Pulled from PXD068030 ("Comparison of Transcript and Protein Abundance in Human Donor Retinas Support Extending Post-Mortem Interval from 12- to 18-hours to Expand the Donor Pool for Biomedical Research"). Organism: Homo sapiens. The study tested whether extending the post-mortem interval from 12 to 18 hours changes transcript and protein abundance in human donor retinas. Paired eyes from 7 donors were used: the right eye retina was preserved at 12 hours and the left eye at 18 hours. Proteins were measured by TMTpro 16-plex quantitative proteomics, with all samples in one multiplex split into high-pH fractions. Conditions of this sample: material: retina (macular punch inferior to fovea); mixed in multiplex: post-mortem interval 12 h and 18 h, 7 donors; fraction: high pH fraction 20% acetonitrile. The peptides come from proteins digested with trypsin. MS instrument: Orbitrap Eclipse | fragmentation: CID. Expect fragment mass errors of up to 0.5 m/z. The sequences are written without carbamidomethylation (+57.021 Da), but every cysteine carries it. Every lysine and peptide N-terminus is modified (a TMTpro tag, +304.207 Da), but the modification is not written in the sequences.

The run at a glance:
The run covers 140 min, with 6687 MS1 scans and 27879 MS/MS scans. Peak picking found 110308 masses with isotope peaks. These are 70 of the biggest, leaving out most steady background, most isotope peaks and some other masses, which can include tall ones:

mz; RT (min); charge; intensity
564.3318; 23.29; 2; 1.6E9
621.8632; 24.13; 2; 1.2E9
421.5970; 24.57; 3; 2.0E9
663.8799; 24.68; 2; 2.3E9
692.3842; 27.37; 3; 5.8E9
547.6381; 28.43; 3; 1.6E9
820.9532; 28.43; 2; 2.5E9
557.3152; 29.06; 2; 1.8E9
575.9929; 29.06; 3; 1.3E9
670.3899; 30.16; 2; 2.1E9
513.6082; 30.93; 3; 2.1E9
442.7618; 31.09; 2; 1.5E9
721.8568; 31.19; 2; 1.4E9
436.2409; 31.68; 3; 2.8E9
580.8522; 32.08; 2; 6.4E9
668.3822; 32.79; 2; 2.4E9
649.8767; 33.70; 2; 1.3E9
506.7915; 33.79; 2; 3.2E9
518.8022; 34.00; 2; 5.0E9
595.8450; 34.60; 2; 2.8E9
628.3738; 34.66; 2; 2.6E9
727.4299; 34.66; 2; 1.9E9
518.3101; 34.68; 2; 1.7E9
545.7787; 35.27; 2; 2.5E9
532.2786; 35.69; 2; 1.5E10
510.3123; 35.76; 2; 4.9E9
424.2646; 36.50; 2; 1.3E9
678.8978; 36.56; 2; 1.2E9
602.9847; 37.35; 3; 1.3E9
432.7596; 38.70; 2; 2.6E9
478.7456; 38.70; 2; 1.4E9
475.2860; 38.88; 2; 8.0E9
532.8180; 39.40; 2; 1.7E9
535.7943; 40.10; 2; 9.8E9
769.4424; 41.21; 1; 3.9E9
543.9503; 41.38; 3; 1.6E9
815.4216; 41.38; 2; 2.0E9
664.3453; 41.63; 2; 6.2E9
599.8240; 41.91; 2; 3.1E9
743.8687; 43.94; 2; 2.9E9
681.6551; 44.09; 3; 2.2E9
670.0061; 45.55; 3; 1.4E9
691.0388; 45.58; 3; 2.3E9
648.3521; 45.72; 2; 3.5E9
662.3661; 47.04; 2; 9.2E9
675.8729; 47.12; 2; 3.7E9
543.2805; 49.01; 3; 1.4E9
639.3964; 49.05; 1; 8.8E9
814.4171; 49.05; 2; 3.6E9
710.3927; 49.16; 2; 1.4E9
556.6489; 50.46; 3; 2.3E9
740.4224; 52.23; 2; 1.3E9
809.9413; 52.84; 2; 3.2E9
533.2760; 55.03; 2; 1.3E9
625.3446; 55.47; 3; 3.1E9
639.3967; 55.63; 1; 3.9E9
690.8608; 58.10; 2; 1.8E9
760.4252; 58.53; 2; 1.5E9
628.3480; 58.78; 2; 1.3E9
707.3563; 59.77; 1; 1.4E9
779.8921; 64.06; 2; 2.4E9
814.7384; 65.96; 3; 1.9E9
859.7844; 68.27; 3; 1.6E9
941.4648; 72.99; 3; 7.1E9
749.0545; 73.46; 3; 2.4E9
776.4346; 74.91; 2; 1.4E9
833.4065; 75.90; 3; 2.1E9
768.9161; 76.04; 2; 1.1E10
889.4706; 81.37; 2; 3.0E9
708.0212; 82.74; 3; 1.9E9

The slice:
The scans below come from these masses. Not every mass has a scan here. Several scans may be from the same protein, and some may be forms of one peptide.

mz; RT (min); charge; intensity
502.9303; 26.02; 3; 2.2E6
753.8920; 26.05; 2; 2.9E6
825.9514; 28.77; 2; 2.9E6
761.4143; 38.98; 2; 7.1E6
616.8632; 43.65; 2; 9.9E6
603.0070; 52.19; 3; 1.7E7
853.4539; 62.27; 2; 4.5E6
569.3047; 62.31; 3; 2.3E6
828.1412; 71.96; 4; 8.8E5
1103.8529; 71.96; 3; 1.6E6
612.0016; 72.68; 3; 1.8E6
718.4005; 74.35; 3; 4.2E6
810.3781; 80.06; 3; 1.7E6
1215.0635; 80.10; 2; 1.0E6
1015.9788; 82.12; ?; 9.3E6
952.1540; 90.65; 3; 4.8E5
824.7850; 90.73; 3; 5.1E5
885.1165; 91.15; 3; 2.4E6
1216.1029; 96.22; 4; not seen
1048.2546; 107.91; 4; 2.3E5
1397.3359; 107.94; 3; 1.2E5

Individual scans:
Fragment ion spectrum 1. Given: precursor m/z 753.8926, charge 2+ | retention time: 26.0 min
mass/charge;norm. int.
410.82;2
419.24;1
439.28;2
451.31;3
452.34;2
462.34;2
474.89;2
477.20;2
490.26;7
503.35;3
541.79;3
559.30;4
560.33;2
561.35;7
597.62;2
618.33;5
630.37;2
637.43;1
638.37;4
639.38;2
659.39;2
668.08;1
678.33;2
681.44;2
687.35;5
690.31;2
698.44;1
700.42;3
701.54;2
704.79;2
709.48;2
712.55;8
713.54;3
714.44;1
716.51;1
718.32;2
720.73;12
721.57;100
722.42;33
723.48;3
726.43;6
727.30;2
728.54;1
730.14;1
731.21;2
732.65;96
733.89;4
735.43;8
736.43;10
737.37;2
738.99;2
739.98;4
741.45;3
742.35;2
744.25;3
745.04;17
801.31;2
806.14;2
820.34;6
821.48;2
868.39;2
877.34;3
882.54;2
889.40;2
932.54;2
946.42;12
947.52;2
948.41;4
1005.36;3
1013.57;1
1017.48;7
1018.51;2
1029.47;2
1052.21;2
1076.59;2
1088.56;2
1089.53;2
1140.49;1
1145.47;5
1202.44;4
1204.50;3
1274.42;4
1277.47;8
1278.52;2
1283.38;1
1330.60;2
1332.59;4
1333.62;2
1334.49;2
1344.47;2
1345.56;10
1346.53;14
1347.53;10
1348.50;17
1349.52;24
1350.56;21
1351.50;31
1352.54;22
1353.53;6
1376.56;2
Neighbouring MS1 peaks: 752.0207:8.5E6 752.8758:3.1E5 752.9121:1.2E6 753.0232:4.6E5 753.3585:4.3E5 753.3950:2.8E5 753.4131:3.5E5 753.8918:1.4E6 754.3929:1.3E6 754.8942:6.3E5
Assignments: b3+ = 490.26 | y7+ = 559.30 | y7+ 13C = 560.33 | b4+ = 561.35 | b5+ = 618.33 | y9+ = 687.35 | parent-H2O++ = 745.04 | b7+ = 820.34 | b7+ 13C = 821.48 | b8+ = 877.34 | y12+ = 946.42 | y12+ 13C = 947.52 | b9+ = 948.41 | b10+ = 1005.36 | y13+ = 1017.48 | y13+ 13C = 1018.51 | b11+ = 1076.59 | y14+ = 1088.56 | y14+ 13C = 1089.53 | y15+ = 1145.47 | b13+ = 1204.50 | b15+ = 1332.59 | b15+ 13C = 1333.62
Assignment: GGAAGMAGAGAGAGAR [90%]
Protein: Mitochondrial carrier homolog 1 (MTCH1, Q9NZJ7)

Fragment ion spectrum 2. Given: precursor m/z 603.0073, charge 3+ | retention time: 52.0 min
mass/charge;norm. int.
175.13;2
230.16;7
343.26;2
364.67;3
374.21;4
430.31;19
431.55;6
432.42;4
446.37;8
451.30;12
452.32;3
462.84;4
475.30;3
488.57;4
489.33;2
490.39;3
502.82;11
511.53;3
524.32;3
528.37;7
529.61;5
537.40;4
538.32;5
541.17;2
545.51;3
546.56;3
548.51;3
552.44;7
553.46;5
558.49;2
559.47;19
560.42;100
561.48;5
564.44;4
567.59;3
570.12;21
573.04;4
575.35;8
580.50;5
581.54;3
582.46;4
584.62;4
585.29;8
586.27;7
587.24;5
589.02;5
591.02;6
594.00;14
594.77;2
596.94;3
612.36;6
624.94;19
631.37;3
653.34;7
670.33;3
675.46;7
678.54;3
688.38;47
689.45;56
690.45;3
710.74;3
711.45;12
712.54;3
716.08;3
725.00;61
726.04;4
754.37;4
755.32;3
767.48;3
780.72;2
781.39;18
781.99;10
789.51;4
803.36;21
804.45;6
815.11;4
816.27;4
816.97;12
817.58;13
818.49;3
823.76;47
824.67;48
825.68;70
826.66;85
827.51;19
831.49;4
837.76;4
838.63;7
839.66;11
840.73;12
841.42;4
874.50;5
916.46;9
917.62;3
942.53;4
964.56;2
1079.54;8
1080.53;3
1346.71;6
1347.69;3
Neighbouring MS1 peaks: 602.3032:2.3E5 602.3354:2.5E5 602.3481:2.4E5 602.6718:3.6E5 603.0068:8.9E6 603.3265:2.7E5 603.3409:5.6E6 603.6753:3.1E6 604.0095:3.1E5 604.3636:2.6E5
Assignments: y1+ = 175.13 | y4+ = 430.31 | b6++ = 502.82 | b2+ = 558.49 | y5+ = 559.47 | b7++ = 560.42 | b3-NH3+ = 612.36 | b8++ = 624.94 | y6+ = 688.38 | b9++ = 689.45 | b4-NH3+ = 711.45 | b4-NH3+ 13C = 712.54 | b10++ = 725.00 | b11++ = 781.39 | y7+ = 803.36 | y7+ 13C = 804.45 | b12++ = 816.97 | b5-NH3+ = 874.50 | y8+ = 916.46 | y8+ 13C = 917.62 | y9+ = 1079.54 | y9+ 13C = 1080.53 | y12+ = 1346.71 | y12+ 13C = 1347.69
Assignment: RPAVYIDEEALAR [99%]
Protein: Laforin (EPM2A, O95278)

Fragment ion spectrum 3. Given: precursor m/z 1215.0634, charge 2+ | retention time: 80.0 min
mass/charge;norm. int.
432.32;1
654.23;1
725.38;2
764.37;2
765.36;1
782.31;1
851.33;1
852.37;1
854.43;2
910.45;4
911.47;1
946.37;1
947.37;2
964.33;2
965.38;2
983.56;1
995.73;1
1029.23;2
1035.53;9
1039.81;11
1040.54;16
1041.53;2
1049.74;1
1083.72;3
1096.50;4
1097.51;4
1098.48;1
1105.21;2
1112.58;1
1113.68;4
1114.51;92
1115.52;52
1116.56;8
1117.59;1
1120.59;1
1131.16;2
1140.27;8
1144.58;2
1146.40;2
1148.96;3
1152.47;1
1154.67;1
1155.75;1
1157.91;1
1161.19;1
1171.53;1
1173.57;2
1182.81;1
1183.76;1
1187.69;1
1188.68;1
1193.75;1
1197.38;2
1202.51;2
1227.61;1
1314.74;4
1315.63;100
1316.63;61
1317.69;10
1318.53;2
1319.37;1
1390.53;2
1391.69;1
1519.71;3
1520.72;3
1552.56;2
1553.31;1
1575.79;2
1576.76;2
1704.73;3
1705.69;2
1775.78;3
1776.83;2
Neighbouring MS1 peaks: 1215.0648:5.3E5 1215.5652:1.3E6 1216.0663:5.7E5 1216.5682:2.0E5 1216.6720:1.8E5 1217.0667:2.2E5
Assignments: y7+ = 725.38 | y8+ = 854.43 | b6+ = 910.45 | b6+ 13C = 911.47 | y10-H2O+ = 1096.50 | y10+ = 1114.51 | y10+ 13C = 1115.52 | b8+ = 1202.51 | b9+ = 1315.63 | b9+ 13C = 1316.63 | y13+ = 1519.71 | y13+ 13C = 1520.72 | b11+ = 1575.79 | b11+ 13C = 1576.76 | b12+ = 1704.73 | b12+ 13C = 1705.69 | b13+ = 1775.78 | b13+ 13C = 1776.83
Assignment: DGSCSVEYIPYEAGTYSLN [90%]
Protein: Filamin-A (FLNA, P21333)

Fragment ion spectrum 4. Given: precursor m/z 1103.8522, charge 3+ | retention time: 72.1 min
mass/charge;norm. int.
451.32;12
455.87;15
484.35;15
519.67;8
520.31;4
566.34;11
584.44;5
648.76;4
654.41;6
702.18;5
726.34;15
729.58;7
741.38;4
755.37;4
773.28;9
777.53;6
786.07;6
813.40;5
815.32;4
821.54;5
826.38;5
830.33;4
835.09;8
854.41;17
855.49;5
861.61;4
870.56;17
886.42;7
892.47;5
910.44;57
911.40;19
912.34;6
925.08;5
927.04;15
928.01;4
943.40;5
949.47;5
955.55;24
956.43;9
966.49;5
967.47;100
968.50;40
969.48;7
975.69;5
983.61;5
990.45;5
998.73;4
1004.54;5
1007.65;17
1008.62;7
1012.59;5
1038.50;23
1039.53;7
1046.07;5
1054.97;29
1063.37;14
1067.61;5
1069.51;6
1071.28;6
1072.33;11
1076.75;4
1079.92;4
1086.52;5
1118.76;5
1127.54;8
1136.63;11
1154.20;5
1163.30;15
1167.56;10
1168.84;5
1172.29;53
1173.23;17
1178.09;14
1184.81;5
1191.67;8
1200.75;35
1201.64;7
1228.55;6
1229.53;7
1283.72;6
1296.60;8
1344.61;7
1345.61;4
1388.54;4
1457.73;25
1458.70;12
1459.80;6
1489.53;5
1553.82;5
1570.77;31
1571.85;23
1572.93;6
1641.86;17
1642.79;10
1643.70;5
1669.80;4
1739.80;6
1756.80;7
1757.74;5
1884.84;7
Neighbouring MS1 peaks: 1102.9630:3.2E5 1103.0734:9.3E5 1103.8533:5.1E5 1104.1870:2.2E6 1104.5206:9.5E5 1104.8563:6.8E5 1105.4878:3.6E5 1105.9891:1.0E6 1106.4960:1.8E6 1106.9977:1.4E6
Assignments: y1+ = 451.32 | y5++ = 455.87 | y6++ = 484.35 | y7++ = 519.67 | y2+ = 566.34 | y9++ = 648.76 | b3+ = 654.41 | y3+ = 726.34 | b4+ = 741.38 | b12++ = 786.07 | y4+ = 813.40 | b13++ = 821.54 | y12++ = 835.09 | b5+ = 854.41 | b5+ 13C = 855.49 | y13++ = 870.56 | y5-H2O+ = 892.47 | y5+ = 910.44 | y5+ 13C = 911.40 | y14++ = 927.04 | y6-H2O+ = 949.47 | b6+ = 955.55 | b6+ 13C = 956.43 | y6+ = 967.47 | y6+ 13C = 968.50 | y15++ = 983.61 | b16++ = 1007.65 | b7+ = 1012.59 | y7+ = 1038.50 | y7+ 13C = 1039.53 | y17++ = 1069.51 | b17++ = 1072.33 | b18-H2O++ = 1127.54 | b18++ = 1136.63 | b19-H2O++ = 1163.30 | y8+ = 1167.56 | b19++ = 1172.29 | y19++ = 1178.09 | b20++ = 1200.75 | y20++ = 1228.55 | b9+ = 1229.53 | y9+ = 1296.60 | b10+ = 1344.61 | b10+ 13C = 1345.61 | b11+ = 1457.73 | b11+ 13C = 1458.70 | y11+ = 1553.82 | b12+ = 1570.77 | b12+ 13C = 1571.85 | b13+ = 1641.86 | b13+ 13C = 1642.79 | y13+ = 1739.80 | b14+ = 1756.80 | b14+ 13C = 1757.74 | b15+ = 1884.84
Assignment: SFDSLTGCGDIIADQEEEAGPSCDK [99%]
Protein: APC membrane recruitment protein 2 (AMER2, Q8N7J2)

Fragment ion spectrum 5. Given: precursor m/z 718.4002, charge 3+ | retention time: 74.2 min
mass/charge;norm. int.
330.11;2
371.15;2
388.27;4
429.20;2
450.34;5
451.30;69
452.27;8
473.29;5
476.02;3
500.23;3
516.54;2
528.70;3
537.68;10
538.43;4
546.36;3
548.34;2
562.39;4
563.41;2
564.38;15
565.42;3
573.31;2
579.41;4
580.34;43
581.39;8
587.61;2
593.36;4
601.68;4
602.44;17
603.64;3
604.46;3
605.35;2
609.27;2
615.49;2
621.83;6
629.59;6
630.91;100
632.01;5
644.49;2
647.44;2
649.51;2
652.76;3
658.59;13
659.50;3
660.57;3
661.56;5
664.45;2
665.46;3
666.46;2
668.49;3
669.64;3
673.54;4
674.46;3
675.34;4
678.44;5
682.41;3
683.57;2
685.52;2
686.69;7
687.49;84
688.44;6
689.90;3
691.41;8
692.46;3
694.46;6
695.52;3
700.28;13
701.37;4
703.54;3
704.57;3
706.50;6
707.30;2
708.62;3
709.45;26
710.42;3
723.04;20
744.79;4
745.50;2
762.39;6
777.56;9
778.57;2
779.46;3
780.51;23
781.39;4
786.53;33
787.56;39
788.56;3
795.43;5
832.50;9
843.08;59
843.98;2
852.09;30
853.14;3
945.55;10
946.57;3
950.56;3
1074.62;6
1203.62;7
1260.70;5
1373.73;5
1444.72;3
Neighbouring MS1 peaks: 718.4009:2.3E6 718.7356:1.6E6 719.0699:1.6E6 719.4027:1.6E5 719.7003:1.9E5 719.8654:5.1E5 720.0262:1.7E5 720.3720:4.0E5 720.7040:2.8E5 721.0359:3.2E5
Assignments: y1+ = 451.30 | y1+ 13C = 452.27 | b7++ = 537.68 | y2+ = 580.34 | y2+ 13C = 581.39 | b8++ = 602.44 | b9++ = 630.91 | b10++ = 687.49 | y3-H2O+ = 691.41 | b4+ = 703.54 | y3+ = 709.45 | y3+ 13C = 710.42 | b11++ = 723.04 | y4-H2O+ = 762.39 | y4+ = 780.51 | y4+ 13C = 781.39 | b12++ = 787.56 | b5+ = 832.50 | b13-H2O++ = 843.08 | b13++ = 852.09 | b6+ = 945.55 | b6+ 13C = 946.57 | y6+ = 950.56 | b7+ = 1074.62 | b8+ = 1203.62 | b9+ = 1260.70 | b10+ = 1373.73 | b11+ = 1444.72
Assignment: VADLELEEGLAEEK [99%]
Protein: Calcium/calmodulin-dependent protein kinase type IV (CAMK4, Q16566)

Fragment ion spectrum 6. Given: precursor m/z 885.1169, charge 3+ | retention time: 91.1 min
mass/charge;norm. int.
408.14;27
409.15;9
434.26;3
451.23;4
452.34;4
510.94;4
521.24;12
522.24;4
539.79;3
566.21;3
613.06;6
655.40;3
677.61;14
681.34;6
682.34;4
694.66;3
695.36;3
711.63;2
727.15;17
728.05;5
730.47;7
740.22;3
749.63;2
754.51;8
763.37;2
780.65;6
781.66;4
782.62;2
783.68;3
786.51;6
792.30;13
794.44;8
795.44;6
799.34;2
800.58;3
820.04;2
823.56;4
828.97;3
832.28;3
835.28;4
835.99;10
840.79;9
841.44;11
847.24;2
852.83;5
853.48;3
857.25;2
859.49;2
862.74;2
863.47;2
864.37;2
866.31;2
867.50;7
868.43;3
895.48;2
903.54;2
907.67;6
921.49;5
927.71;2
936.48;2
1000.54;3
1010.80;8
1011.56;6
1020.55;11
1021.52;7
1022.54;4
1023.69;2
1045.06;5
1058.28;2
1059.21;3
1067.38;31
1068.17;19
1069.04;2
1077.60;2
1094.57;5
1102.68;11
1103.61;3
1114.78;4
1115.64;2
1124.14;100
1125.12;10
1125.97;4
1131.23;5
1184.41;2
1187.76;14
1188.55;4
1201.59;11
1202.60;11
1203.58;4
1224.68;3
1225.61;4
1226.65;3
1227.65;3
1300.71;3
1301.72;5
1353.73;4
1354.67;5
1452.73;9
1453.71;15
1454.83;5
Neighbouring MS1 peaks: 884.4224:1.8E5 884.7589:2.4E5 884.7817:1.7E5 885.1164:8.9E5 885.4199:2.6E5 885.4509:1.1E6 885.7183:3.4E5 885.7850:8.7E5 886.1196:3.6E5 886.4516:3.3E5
Assignments: y3+ = 408.14 | y3+ 13C = 409.15 | b1+ = 434.26 | y4+ = 521.24 | y4+ 13C = 522.24 | b11++ = 677.61 | b12++ = 727.15 | b5+ = 763.37 | b7+ = 921.49 | b8+ = 1020.55 | b8+ 13C = 1021.52 | b18++ = 1067.38 | b9+ = 1077.60 | y10+ = 1201.59 | b10+ = 1224.68 | y11+ = 1300.71 | b11+ = 1353.73 | b12+ = 1452.73
Assignment: EGQGSSAVGFEVPQQDVILPEY [90%]
Protein: Calcium/calmodulin-dependent protein kinase type IV (CAMK4, Q16566)

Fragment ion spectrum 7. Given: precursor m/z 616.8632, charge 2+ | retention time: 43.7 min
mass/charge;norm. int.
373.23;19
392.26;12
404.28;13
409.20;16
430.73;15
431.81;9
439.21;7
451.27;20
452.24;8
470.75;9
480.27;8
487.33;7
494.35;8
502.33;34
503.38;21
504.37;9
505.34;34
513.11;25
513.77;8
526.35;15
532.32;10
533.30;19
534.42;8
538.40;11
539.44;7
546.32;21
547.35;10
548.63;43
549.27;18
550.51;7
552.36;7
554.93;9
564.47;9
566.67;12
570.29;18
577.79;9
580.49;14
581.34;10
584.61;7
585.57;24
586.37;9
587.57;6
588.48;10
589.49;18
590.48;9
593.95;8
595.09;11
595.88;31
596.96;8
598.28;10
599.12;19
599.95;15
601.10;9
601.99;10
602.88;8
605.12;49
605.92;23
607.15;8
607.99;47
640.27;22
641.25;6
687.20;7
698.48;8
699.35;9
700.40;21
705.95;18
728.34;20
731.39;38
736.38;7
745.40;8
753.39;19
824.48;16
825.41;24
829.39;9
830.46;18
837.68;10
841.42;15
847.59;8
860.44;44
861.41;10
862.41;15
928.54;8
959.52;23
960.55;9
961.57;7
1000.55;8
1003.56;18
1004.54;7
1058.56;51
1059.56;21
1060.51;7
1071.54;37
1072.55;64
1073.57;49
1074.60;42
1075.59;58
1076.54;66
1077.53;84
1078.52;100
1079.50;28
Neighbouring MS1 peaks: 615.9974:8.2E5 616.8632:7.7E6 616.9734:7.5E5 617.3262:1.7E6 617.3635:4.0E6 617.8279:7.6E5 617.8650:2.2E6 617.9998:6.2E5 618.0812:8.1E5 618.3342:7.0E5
Assignments: y3+ = 373.23 | b1+ = 392.26 | b2-H2O+ = 487.33 | y4+ = 502.33 | b2+ = 505.34 | parent-H2O++ = 607.99 | y6+ = 728.34 | b4+ = 731.39 | y7-NH3+ = 824.48 | y7+ = 841.42 | b5+ = 860.44 | b5+ 13C = 861.41 | b6+ = 959.52 | b6+ 13C = 960.55 | b7+ = 1058.56 | b7+ 13C = 1059.56
Assignment: SLPEEVVR [90%]
Protein: E3 ubiquitin-protein ligase BRE1B (RNF40, O75150)

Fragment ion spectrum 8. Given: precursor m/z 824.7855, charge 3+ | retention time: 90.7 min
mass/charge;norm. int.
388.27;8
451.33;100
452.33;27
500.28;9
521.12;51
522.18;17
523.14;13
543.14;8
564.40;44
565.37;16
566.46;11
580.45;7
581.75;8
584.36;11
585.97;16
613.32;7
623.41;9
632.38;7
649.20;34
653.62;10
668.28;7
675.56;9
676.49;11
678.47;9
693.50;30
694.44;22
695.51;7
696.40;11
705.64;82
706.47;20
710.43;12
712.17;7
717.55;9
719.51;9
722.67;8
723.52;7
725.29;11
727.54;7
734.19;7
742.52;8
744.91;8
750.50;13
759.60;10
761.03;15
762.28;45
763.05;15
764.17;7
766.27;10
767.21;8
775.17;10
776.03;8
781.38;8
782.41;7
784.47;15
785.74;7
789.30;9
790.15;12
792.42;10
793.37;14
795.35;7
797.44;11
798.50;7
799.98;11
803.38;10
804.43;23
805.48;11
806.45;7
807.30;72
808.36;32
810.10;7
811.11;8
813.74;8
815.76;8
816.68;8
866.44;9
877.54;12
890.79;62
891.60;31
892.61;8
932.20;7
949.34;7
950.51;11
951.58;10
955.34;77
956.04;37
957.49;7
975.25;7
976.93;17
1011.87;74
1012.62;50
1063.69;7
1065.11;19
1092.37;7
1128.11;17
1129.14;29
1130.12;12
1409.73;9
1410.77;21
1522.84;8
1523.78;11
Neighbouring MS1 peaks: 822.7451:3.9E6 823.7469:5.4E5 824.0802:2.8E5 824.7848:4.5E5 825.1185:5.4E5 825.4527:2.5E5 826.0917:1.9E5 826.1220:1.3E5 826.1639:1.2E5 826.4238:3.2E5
Assignments: y1+ = 451.33 | y1+ 13C = 452.33 | y2+ = 564.40 | y2+ 13C = 565.37 | b8++ = 584.36 | b3+ = 632.38 | b9++ = 649.20 | y8++ = 653.62 | y3-NH3+ = 676.49 | y3+ = 693.50 | b10-H2O++ = 696.40 | b10++ = 705.64 | b11++ = 762.28 | b5+ = 866.44 | b13++ = 890.79 | y5+ = 950.51 | b14++ = 955.34 | b15++ = 1011.87 | y6+ = 1063.69 | b10+ = 1409.73 | b11+ = 1522.84
Assignment: VEVYADADEILQEEIK [90%]
Protein: E3 ubiquitin-protein ligase BRE1B (RNF40, O75150)

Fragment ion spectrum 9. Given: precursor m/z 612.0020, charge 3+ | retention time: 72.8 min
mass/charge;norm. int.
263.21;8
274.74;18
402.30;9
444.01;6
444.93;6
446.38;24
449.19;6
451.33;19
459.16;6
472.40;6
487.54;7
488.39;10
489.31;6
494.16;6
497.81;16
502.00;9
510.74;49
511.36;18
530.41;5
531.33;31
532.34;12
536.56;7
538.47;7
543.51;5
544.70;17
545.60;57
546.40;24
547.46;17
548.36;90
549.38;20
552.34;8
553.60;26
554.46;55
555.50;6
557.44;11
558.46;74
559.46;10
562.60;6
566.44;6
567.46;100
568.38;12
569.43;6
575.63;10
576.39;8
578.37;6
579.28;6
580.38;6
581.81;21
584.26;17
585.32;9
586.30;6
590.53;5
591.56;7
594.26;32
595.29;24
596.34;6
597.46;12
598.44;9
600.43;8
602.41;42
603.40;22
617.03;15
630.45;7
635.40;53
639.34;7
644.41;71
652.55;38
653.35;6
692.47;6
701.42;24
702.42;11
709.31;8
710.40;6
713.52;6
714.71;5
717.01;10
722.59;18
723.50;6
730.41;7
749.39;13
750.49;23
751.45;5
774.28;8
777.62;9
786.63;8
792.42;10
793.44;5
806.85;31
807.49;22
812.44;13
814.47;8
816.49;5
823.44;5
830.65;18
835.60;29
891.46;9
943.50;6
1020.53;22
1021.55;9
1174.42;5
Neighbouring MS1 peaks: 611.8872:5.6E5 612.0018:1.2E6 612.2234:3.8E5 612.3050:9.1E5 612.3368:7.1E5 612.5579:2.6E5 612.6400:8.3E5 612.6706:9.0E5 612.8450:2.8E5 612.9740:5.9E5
Assignments: y3+ = 402.30 | y8++ = 472.40 | b7-H2O++ = 502.00 | b7++ = 510.74 | y4+ = 531.33 | y4+ 13C = 532.34 | b8-H2O++ = 558.46 | b8++ = 567.46 | y5-H2O+ = 584.26 | y5+ = 602.41 | b9++ = 617.03 | b10++ = 652.55 | y6+ = 701.42 | y6+ 13C = 702.42 | b11++ = 717.01 | b5+ = 792.42 | b5+ 13C = 793.44 | y7+ = 814.47 | b13++ = 830.65 | b6+ = 891.46 | y8+ = 943.50 | b7+ = 1020.53 | b7+ 13C = 1021.55
Assignment: VTDDGVELVAENLR [90%]
Protein: F-box/LRR-repeat protein 16 (FBXL16, Q8N461)

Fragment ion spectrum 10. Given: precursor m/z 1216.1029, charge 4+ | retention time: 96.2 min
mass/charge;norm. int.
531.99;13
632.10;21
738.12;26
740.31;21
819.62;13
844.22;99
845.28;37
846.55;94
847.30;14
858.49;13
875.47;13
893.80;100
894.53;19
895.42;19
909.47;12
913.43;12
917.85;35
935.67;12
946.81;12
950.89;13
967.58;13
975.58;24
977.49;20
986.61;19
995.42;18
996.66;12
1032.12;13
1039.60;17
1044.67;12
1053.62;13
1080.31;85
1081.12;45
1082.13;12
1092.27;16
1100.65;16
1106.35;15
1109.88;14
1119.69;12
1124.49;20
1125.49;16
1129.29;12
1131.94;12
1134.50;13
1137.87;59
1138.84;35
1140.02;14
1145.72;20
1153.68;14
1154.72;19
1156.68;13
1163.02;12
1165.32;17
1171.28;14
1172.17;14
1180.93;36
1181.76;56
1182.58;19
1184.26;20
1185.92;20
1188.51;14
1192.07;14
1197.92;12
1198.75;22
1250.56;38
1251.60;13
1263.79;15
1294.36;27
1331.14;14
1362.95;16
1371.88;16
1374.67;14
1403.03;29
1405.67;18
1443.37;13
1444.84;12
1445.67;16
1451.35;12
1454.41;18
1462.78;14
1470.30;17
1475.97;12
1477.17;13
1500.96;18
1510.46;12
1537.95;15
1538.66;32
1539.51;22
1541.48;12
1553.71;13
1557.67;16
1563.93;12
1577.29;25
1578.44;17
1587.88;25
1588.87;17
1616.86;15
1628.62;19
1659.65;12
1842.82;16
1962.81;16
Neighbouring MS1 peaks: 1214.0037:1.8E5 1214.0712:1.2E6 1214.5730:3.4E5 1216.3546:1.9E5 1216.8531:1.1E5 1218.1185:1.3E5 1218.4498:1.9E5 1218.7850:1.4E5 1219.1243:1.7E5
Assignments: y14++ = 975.58 | b6-H2O+ = 977.49 | b6+ = 995.42 | y15++ = 1032.12 | b7+ = 1124.49 | b7+ 13C = 1125.49 | y18++ = 1181.76 | b19++ = 1250.56 | y8+ = 1263.79 | y21++ = 1331.14 | y10+ = 1475.97 | y10+ 13C = 1477.17 | b24++ = 1537.95 | y26++ = 1616.86 | b11+ = 1628.62 | b13+ = 1842.82
Assignment: EMDSDIETM[+15.9949]QQTIEDLEVASDPLYVPDPDPTKFPVN[+0.9840]R via the M+1 peak [90%]
Protein: DCC-interacting protein 13-alpha (APPL1, Q9UKG1)

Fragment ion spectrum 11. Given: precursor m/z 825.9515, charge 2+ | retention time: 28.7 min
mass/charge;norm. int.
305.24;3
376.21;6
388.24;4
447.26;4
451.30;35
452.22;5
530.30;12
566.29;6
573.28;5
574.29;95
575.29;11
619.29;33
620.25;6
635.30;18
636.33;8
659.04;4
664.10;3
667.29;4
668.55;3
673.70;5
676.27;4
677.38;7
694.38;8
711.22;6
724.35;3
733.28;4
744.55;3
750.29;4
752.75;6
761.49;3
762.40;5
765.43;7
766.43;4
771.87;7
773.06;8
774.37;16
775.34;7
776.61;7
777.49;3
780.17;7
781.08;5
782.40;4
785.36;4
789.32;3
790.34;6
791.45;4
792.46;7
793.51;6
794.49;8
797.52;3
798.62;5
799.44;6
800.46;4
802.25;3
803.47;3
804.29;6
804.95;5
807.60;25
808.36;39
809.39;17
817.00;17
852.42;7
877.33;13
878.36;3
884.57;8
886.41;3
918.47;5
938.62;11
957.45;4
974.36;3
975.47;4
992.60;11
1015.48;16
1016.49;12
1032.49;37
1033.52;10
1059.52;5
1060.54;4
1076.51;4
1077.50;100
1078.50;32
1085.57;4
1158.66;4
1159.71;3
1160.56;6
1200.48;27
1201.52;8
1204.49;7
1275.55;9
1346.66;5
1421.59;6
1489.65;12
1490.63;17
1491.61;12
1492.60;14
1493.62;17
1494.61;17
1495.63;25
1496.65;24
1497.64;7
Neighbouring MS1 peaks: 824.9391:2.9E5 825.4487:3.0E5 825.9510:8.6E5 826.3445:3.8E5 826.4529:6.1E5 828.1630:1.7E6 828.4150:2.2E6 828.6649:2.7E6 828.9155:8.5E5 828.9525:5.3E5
Assignments: b1+ = 376.21 | b2+ = 447.26 | y1+ = 451.30 | y1+ 13C = 452.22 | y9++ = 574.29 | b4+ = 619.29 | b4+ 13C = 620.25 | b5+ = 676.27 | y3+ = 677.38 | b6+ = 733.28 | y4+ = 774.37 | y4+ 13C = 775.34 | b7-H2O+ = 802.25 | parent-H2O++ = 817.00 | b8+ = 877.33 | b8+ 13C = 878.36 | y6+ = 918.47 | y7-H2O+ = 957.45 | b9+ = 974.36 | y7+ = 975.47 | y8-NH3+ = 1015.48 | y8-NH3+ 13C = 1016.49 | y8+ = 1032.49 | y8+ 13C = 1033.52 | b11+ = 1200.48 | b11+ 13C = 1201.52 | y10+ = 1204.49 | y11+ = 1275.55
Assignment: AAGDGGSGPPEK [99%]
Protein: E3 ubiquitin-protein ligase BRE1B (RNF40, O75150)

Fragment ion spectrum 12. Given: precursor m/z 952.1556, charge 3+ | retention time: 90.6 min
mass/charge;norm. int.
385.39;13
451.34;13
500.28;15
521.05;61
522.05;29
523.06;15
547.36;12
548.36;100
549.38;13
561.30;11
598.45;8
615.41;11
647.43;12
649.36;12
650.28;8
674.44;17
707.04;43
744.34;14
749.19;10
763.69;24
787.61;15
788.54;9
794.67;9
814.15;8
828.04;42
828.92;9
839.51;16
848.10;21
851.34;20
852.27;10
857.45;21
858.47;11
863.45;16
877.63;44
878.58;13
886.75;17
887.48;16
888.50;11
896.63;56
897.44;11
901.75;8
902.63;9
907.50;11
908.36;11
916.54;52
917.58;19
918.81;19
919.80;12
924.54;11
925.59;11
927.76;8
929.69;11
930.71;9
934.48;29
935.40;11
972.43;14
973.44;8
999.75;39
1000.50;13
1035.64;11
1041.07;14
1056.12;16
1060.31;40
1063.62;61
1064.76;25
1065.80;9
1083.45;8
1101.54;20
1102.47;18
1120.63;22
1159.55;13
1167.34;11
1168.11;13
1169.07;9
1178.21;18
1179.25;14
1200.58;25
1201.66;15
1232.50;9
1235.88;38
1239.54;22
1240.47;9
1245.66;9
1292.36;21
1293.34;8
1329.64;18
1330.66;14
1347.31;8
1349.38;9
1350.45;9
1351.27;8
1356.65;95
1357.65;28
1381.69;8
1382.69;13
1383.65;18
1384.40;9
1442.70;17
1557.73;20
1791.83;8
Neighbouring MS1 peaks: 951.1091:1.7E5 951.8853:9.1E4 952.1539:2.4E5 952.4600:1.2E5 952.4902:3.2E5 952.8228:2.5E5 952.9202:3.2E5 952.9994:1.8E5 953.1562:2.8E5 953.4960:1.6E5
Assignments: y3+ = 385.39 | y4+ = 500.28 | b2+ = 561.30 | y5+ = 615.41 | b8++ = 649.36 | b3+ = 674.44 | b9++ = 707.04 | y6+ = 744.34 | b10++ = 763.69 | b4+ = 787.61 | b4+ 13C = 788.54 | b11++ = 828.04 | y14++ = 848.10 | y7+ = 857.45 | y7+ 13C = 858.47 | b12++ = 877.63 | y15++ = 896.63 | b5+ = 916.54 | b5+ 13C = 917.58 | y8+ = 972.43 | y8+ 13C = 973.44 | b14++ = 999.75 | a6+ = 1035.64 | b15++ = 1056.12 | b6+ = 1063.62 | b6+ 13C = 1064.76 | y9-H2O+ = 1083.45 | y9+ = 1101.54 | b16++ = 1120.63 | b17++ = 1178.21 | y10+ = 1200.58 | y10+ 13C = 1201.66 | b18++ = 1235.88 | b19++ = 1292.36 | y11+ = 1329.64 | y11+ 13C = 1330.66 | y12+ = 1442.70 | y13+ = 1557.73 | y15+ = 1791.83
Assignment: QQLLEFPHDLEVEDLEDDIPR [99%]
Protein: Zinc finger protein neuro-d4 (DPF1, Q92782)

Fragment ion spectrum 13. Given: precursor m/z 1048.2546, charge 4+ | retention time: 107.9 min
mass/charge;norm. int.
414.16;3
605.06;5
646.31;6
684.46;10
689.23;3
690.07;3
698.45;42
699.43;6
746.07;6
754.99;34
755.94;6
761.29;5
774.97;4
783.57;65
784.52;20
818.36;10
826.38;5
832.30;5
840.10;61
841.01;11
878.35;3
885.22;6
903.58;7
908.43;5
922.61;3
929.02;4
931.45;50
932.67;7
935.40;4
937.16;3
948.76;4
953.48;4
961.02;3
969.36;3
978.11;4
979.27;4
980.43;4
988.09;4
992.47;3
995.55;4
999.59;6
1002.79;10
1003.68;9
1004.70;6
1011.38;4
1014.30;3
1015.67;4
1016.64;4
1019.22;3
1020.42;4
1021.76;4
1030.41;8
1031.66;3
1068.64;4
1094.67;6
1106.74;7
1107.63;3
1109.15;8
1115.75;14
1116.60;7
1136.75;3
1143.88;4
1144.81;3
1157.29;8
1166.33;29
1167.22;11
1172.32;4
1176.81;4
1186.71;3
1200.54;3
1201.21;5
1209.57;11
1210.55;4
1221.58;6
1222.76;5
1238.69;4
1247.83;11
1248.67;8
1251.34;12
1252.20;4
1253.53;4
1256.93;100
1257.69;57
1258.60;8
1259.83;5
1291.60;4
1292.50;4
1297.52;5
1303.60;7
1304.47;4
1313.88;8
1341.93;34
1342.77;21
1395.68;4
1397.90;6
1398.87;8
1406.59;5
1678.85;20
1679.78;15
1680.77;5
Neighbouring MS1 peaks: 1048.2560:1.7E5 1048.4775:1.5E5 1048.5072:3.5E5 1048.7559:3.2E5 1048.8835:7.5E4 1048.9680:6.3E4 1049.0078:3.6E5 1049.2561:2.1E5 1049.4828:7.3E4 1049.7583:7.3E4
Assignments: y3+ = 414.16 | b9++ = 698.45 | b10++ = 754.99 | b11++ = 783.57 | b12++ = 840.10 | b5+ = 908.43 | b17++ = 1109.15 | b8+ = 1209.57 | b8+ 13C = 1210.55 | y22-H2O++ = 1247.83 | y22++ = 1256.93 | y11+ = 1291.60 | y24++ = 1341.93 | b9+ = 1395.68 | y12+ = 1406.59 | b12+ = 1678.85 | b12+ 13C = 1679.78
Assignment: EAM[+15.9949]QQADDWLGIPQVITPEEIVDPNVDEHSVMTY [90%]
Protein: Filamin-A (FLNA, P21333)

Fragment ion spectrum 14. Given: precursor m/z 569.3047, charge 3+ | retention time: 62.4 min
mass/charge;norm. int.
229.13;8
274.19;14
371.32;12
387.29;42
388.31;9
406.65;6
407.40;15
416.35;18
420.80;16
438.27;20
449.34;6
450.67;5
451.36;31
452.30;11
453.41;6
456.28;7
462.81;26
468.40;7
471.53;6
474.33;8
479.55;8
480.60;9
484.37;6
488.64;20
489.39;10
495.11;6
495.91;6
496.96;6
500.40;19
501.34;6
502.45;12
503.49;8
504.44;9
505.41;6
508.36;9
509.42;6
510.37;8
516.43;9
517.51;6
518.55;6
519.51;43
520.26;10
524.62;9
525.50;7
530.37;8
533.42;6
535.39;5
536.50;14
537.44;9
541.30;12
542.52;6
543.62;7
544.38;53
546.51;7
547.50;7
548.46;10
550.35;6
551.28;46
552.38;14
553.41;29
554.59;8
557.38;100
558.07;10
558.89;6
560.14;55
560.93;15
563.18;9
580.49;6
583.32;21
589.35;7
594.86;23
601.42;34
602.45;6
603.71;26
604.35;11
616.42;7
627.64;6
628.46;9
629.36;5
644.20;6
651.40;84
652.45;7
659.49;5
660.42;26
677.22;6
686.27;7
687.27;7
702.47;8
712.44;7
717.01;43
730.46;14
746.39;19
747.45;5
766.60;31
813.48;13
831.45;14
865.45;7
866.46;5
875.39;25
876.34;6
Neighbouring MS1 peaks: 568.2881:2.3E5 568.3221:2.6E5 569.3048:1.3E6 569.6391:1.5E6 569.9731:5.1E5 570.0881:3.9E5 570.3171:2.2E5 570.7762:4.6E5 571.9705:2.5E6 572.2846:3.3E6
Assignments: y2+ = 274.19 | y3+ = 387.29 | y3+ 13C = 388.31 | y7++ = 416.35 | y4+ = 500.40 | y4+ 13C = 501.34 | b6-H2O++ = 544.38 | b6++ or y9-H2O++ = 553.41 | b2+ = 583.32 | y5+ = 601.42 | y5+ 13C = 602.45 | b7++ = 603.71 | b8-H2O++ = 651.40 | b8++ = 660.42 | b9++ = 717.01 | y6+ = 730.46 | b3+ = 746.39 | b3+ 13C = 747.45 | b10++ = 766.60 | y7+ = 831.45 | b4+ = 875.39 | b4+ 13C = 876.34
Assignment: YDYETETLIVR [99%]
Protein: Synaptotagmin-6 (SYT6, Q5T7P8)

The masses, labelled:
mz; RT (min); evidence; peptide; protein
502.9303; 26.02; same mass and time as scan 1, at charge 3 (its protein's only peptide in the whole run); GGAAGMAGAGAGAGAR; MTCH1 (rests on one peptide)
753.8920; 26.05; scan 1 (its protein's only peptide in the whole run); GGAAGMAGAGAGAGAR; MTCH1 (rests on one peptide)
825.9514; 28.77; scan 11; AAGDGGSGPPEK; RNF40
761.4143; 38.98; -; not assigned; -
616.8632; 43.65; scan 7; SLPEEVVR; RNF40
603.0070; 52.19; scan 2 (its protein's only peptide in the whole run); RPAVYIDEEALAR; EPM2A (rests on one peptide)
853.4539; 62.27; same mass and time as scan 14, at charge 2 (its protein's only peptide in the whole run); YDYETETLIVR; SYT6 (rests on one peptide)
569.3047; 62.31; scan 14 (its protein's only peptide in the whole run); YDYETETLIVR; SYT6 (rests on one peptide)
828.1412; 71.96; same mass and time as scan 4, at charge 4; SFDSLTGCGDIIADQEEEAGPSCDK; AMER2
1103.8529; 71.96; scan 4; SFDSLTGCGDIIADQEEEAGPSCDK; AMER2
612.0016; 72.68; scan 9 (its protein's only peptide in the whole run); VTDDGVELVAENLR; FBXL16 (rests on one peptide)
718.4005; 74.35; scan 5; VADLELEEGLAEEK; CAMK4
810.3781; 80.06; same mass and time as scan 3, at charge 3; DGSCSVEYIPYEAGTYSLN; FLNA
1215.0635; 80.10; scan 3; DGSCSVEYIPYEAGTYSLN; FLNA
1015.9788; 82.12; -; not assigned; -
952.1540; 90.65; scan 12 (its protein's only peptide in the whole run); QQLLEFPHDLEVEDLEDDIPR; DPF1 (rests on one peptide)
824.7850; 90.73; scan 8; VEVYADADEILQEEIK; RNF40
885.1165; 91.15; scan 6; EGQGSSAVGFEVPQQDVILPEY; CAMK4
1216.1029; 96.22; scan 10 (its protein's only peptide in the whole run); EMDSDIETM[+15.9949]QQTIEDLEVASDPLYVPDPDPTKFPVN[+0.9840]R via the M+1 peak; APPL1 (rests on one peptide)
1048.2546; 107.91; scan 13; EAM[+15.9949]QQADDWLGIPQVITPEEIVDPNVDEHSVMTY; FLNA
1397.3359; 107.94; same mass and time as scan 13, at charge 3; EAM[+15.9949]QQADDWLGIPQVITPEEIVDPNVDEHSVMTY; FLNA

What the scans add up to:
- Scans 3 and 13: 2 peptides of Filamin-A (FLNA, P21333). These scans cover residues 227-260 and 1407-1425 of its 2647 residues.
- Scans 5 and 6: 2 peptides of Calcium/calmodulin-dependent protein kinase type IV (CAMK4, Q16566). These scans cover residues 427-440 and 452-473 of its 473 residues.
- Scans 7, 8 and 11: 3 peptides of E3 ubiquitin-protein ligase BRE1B (RNF40, O75150). These scans cover residues 9-20, 376-383 and 925-940 of its 1001 residues.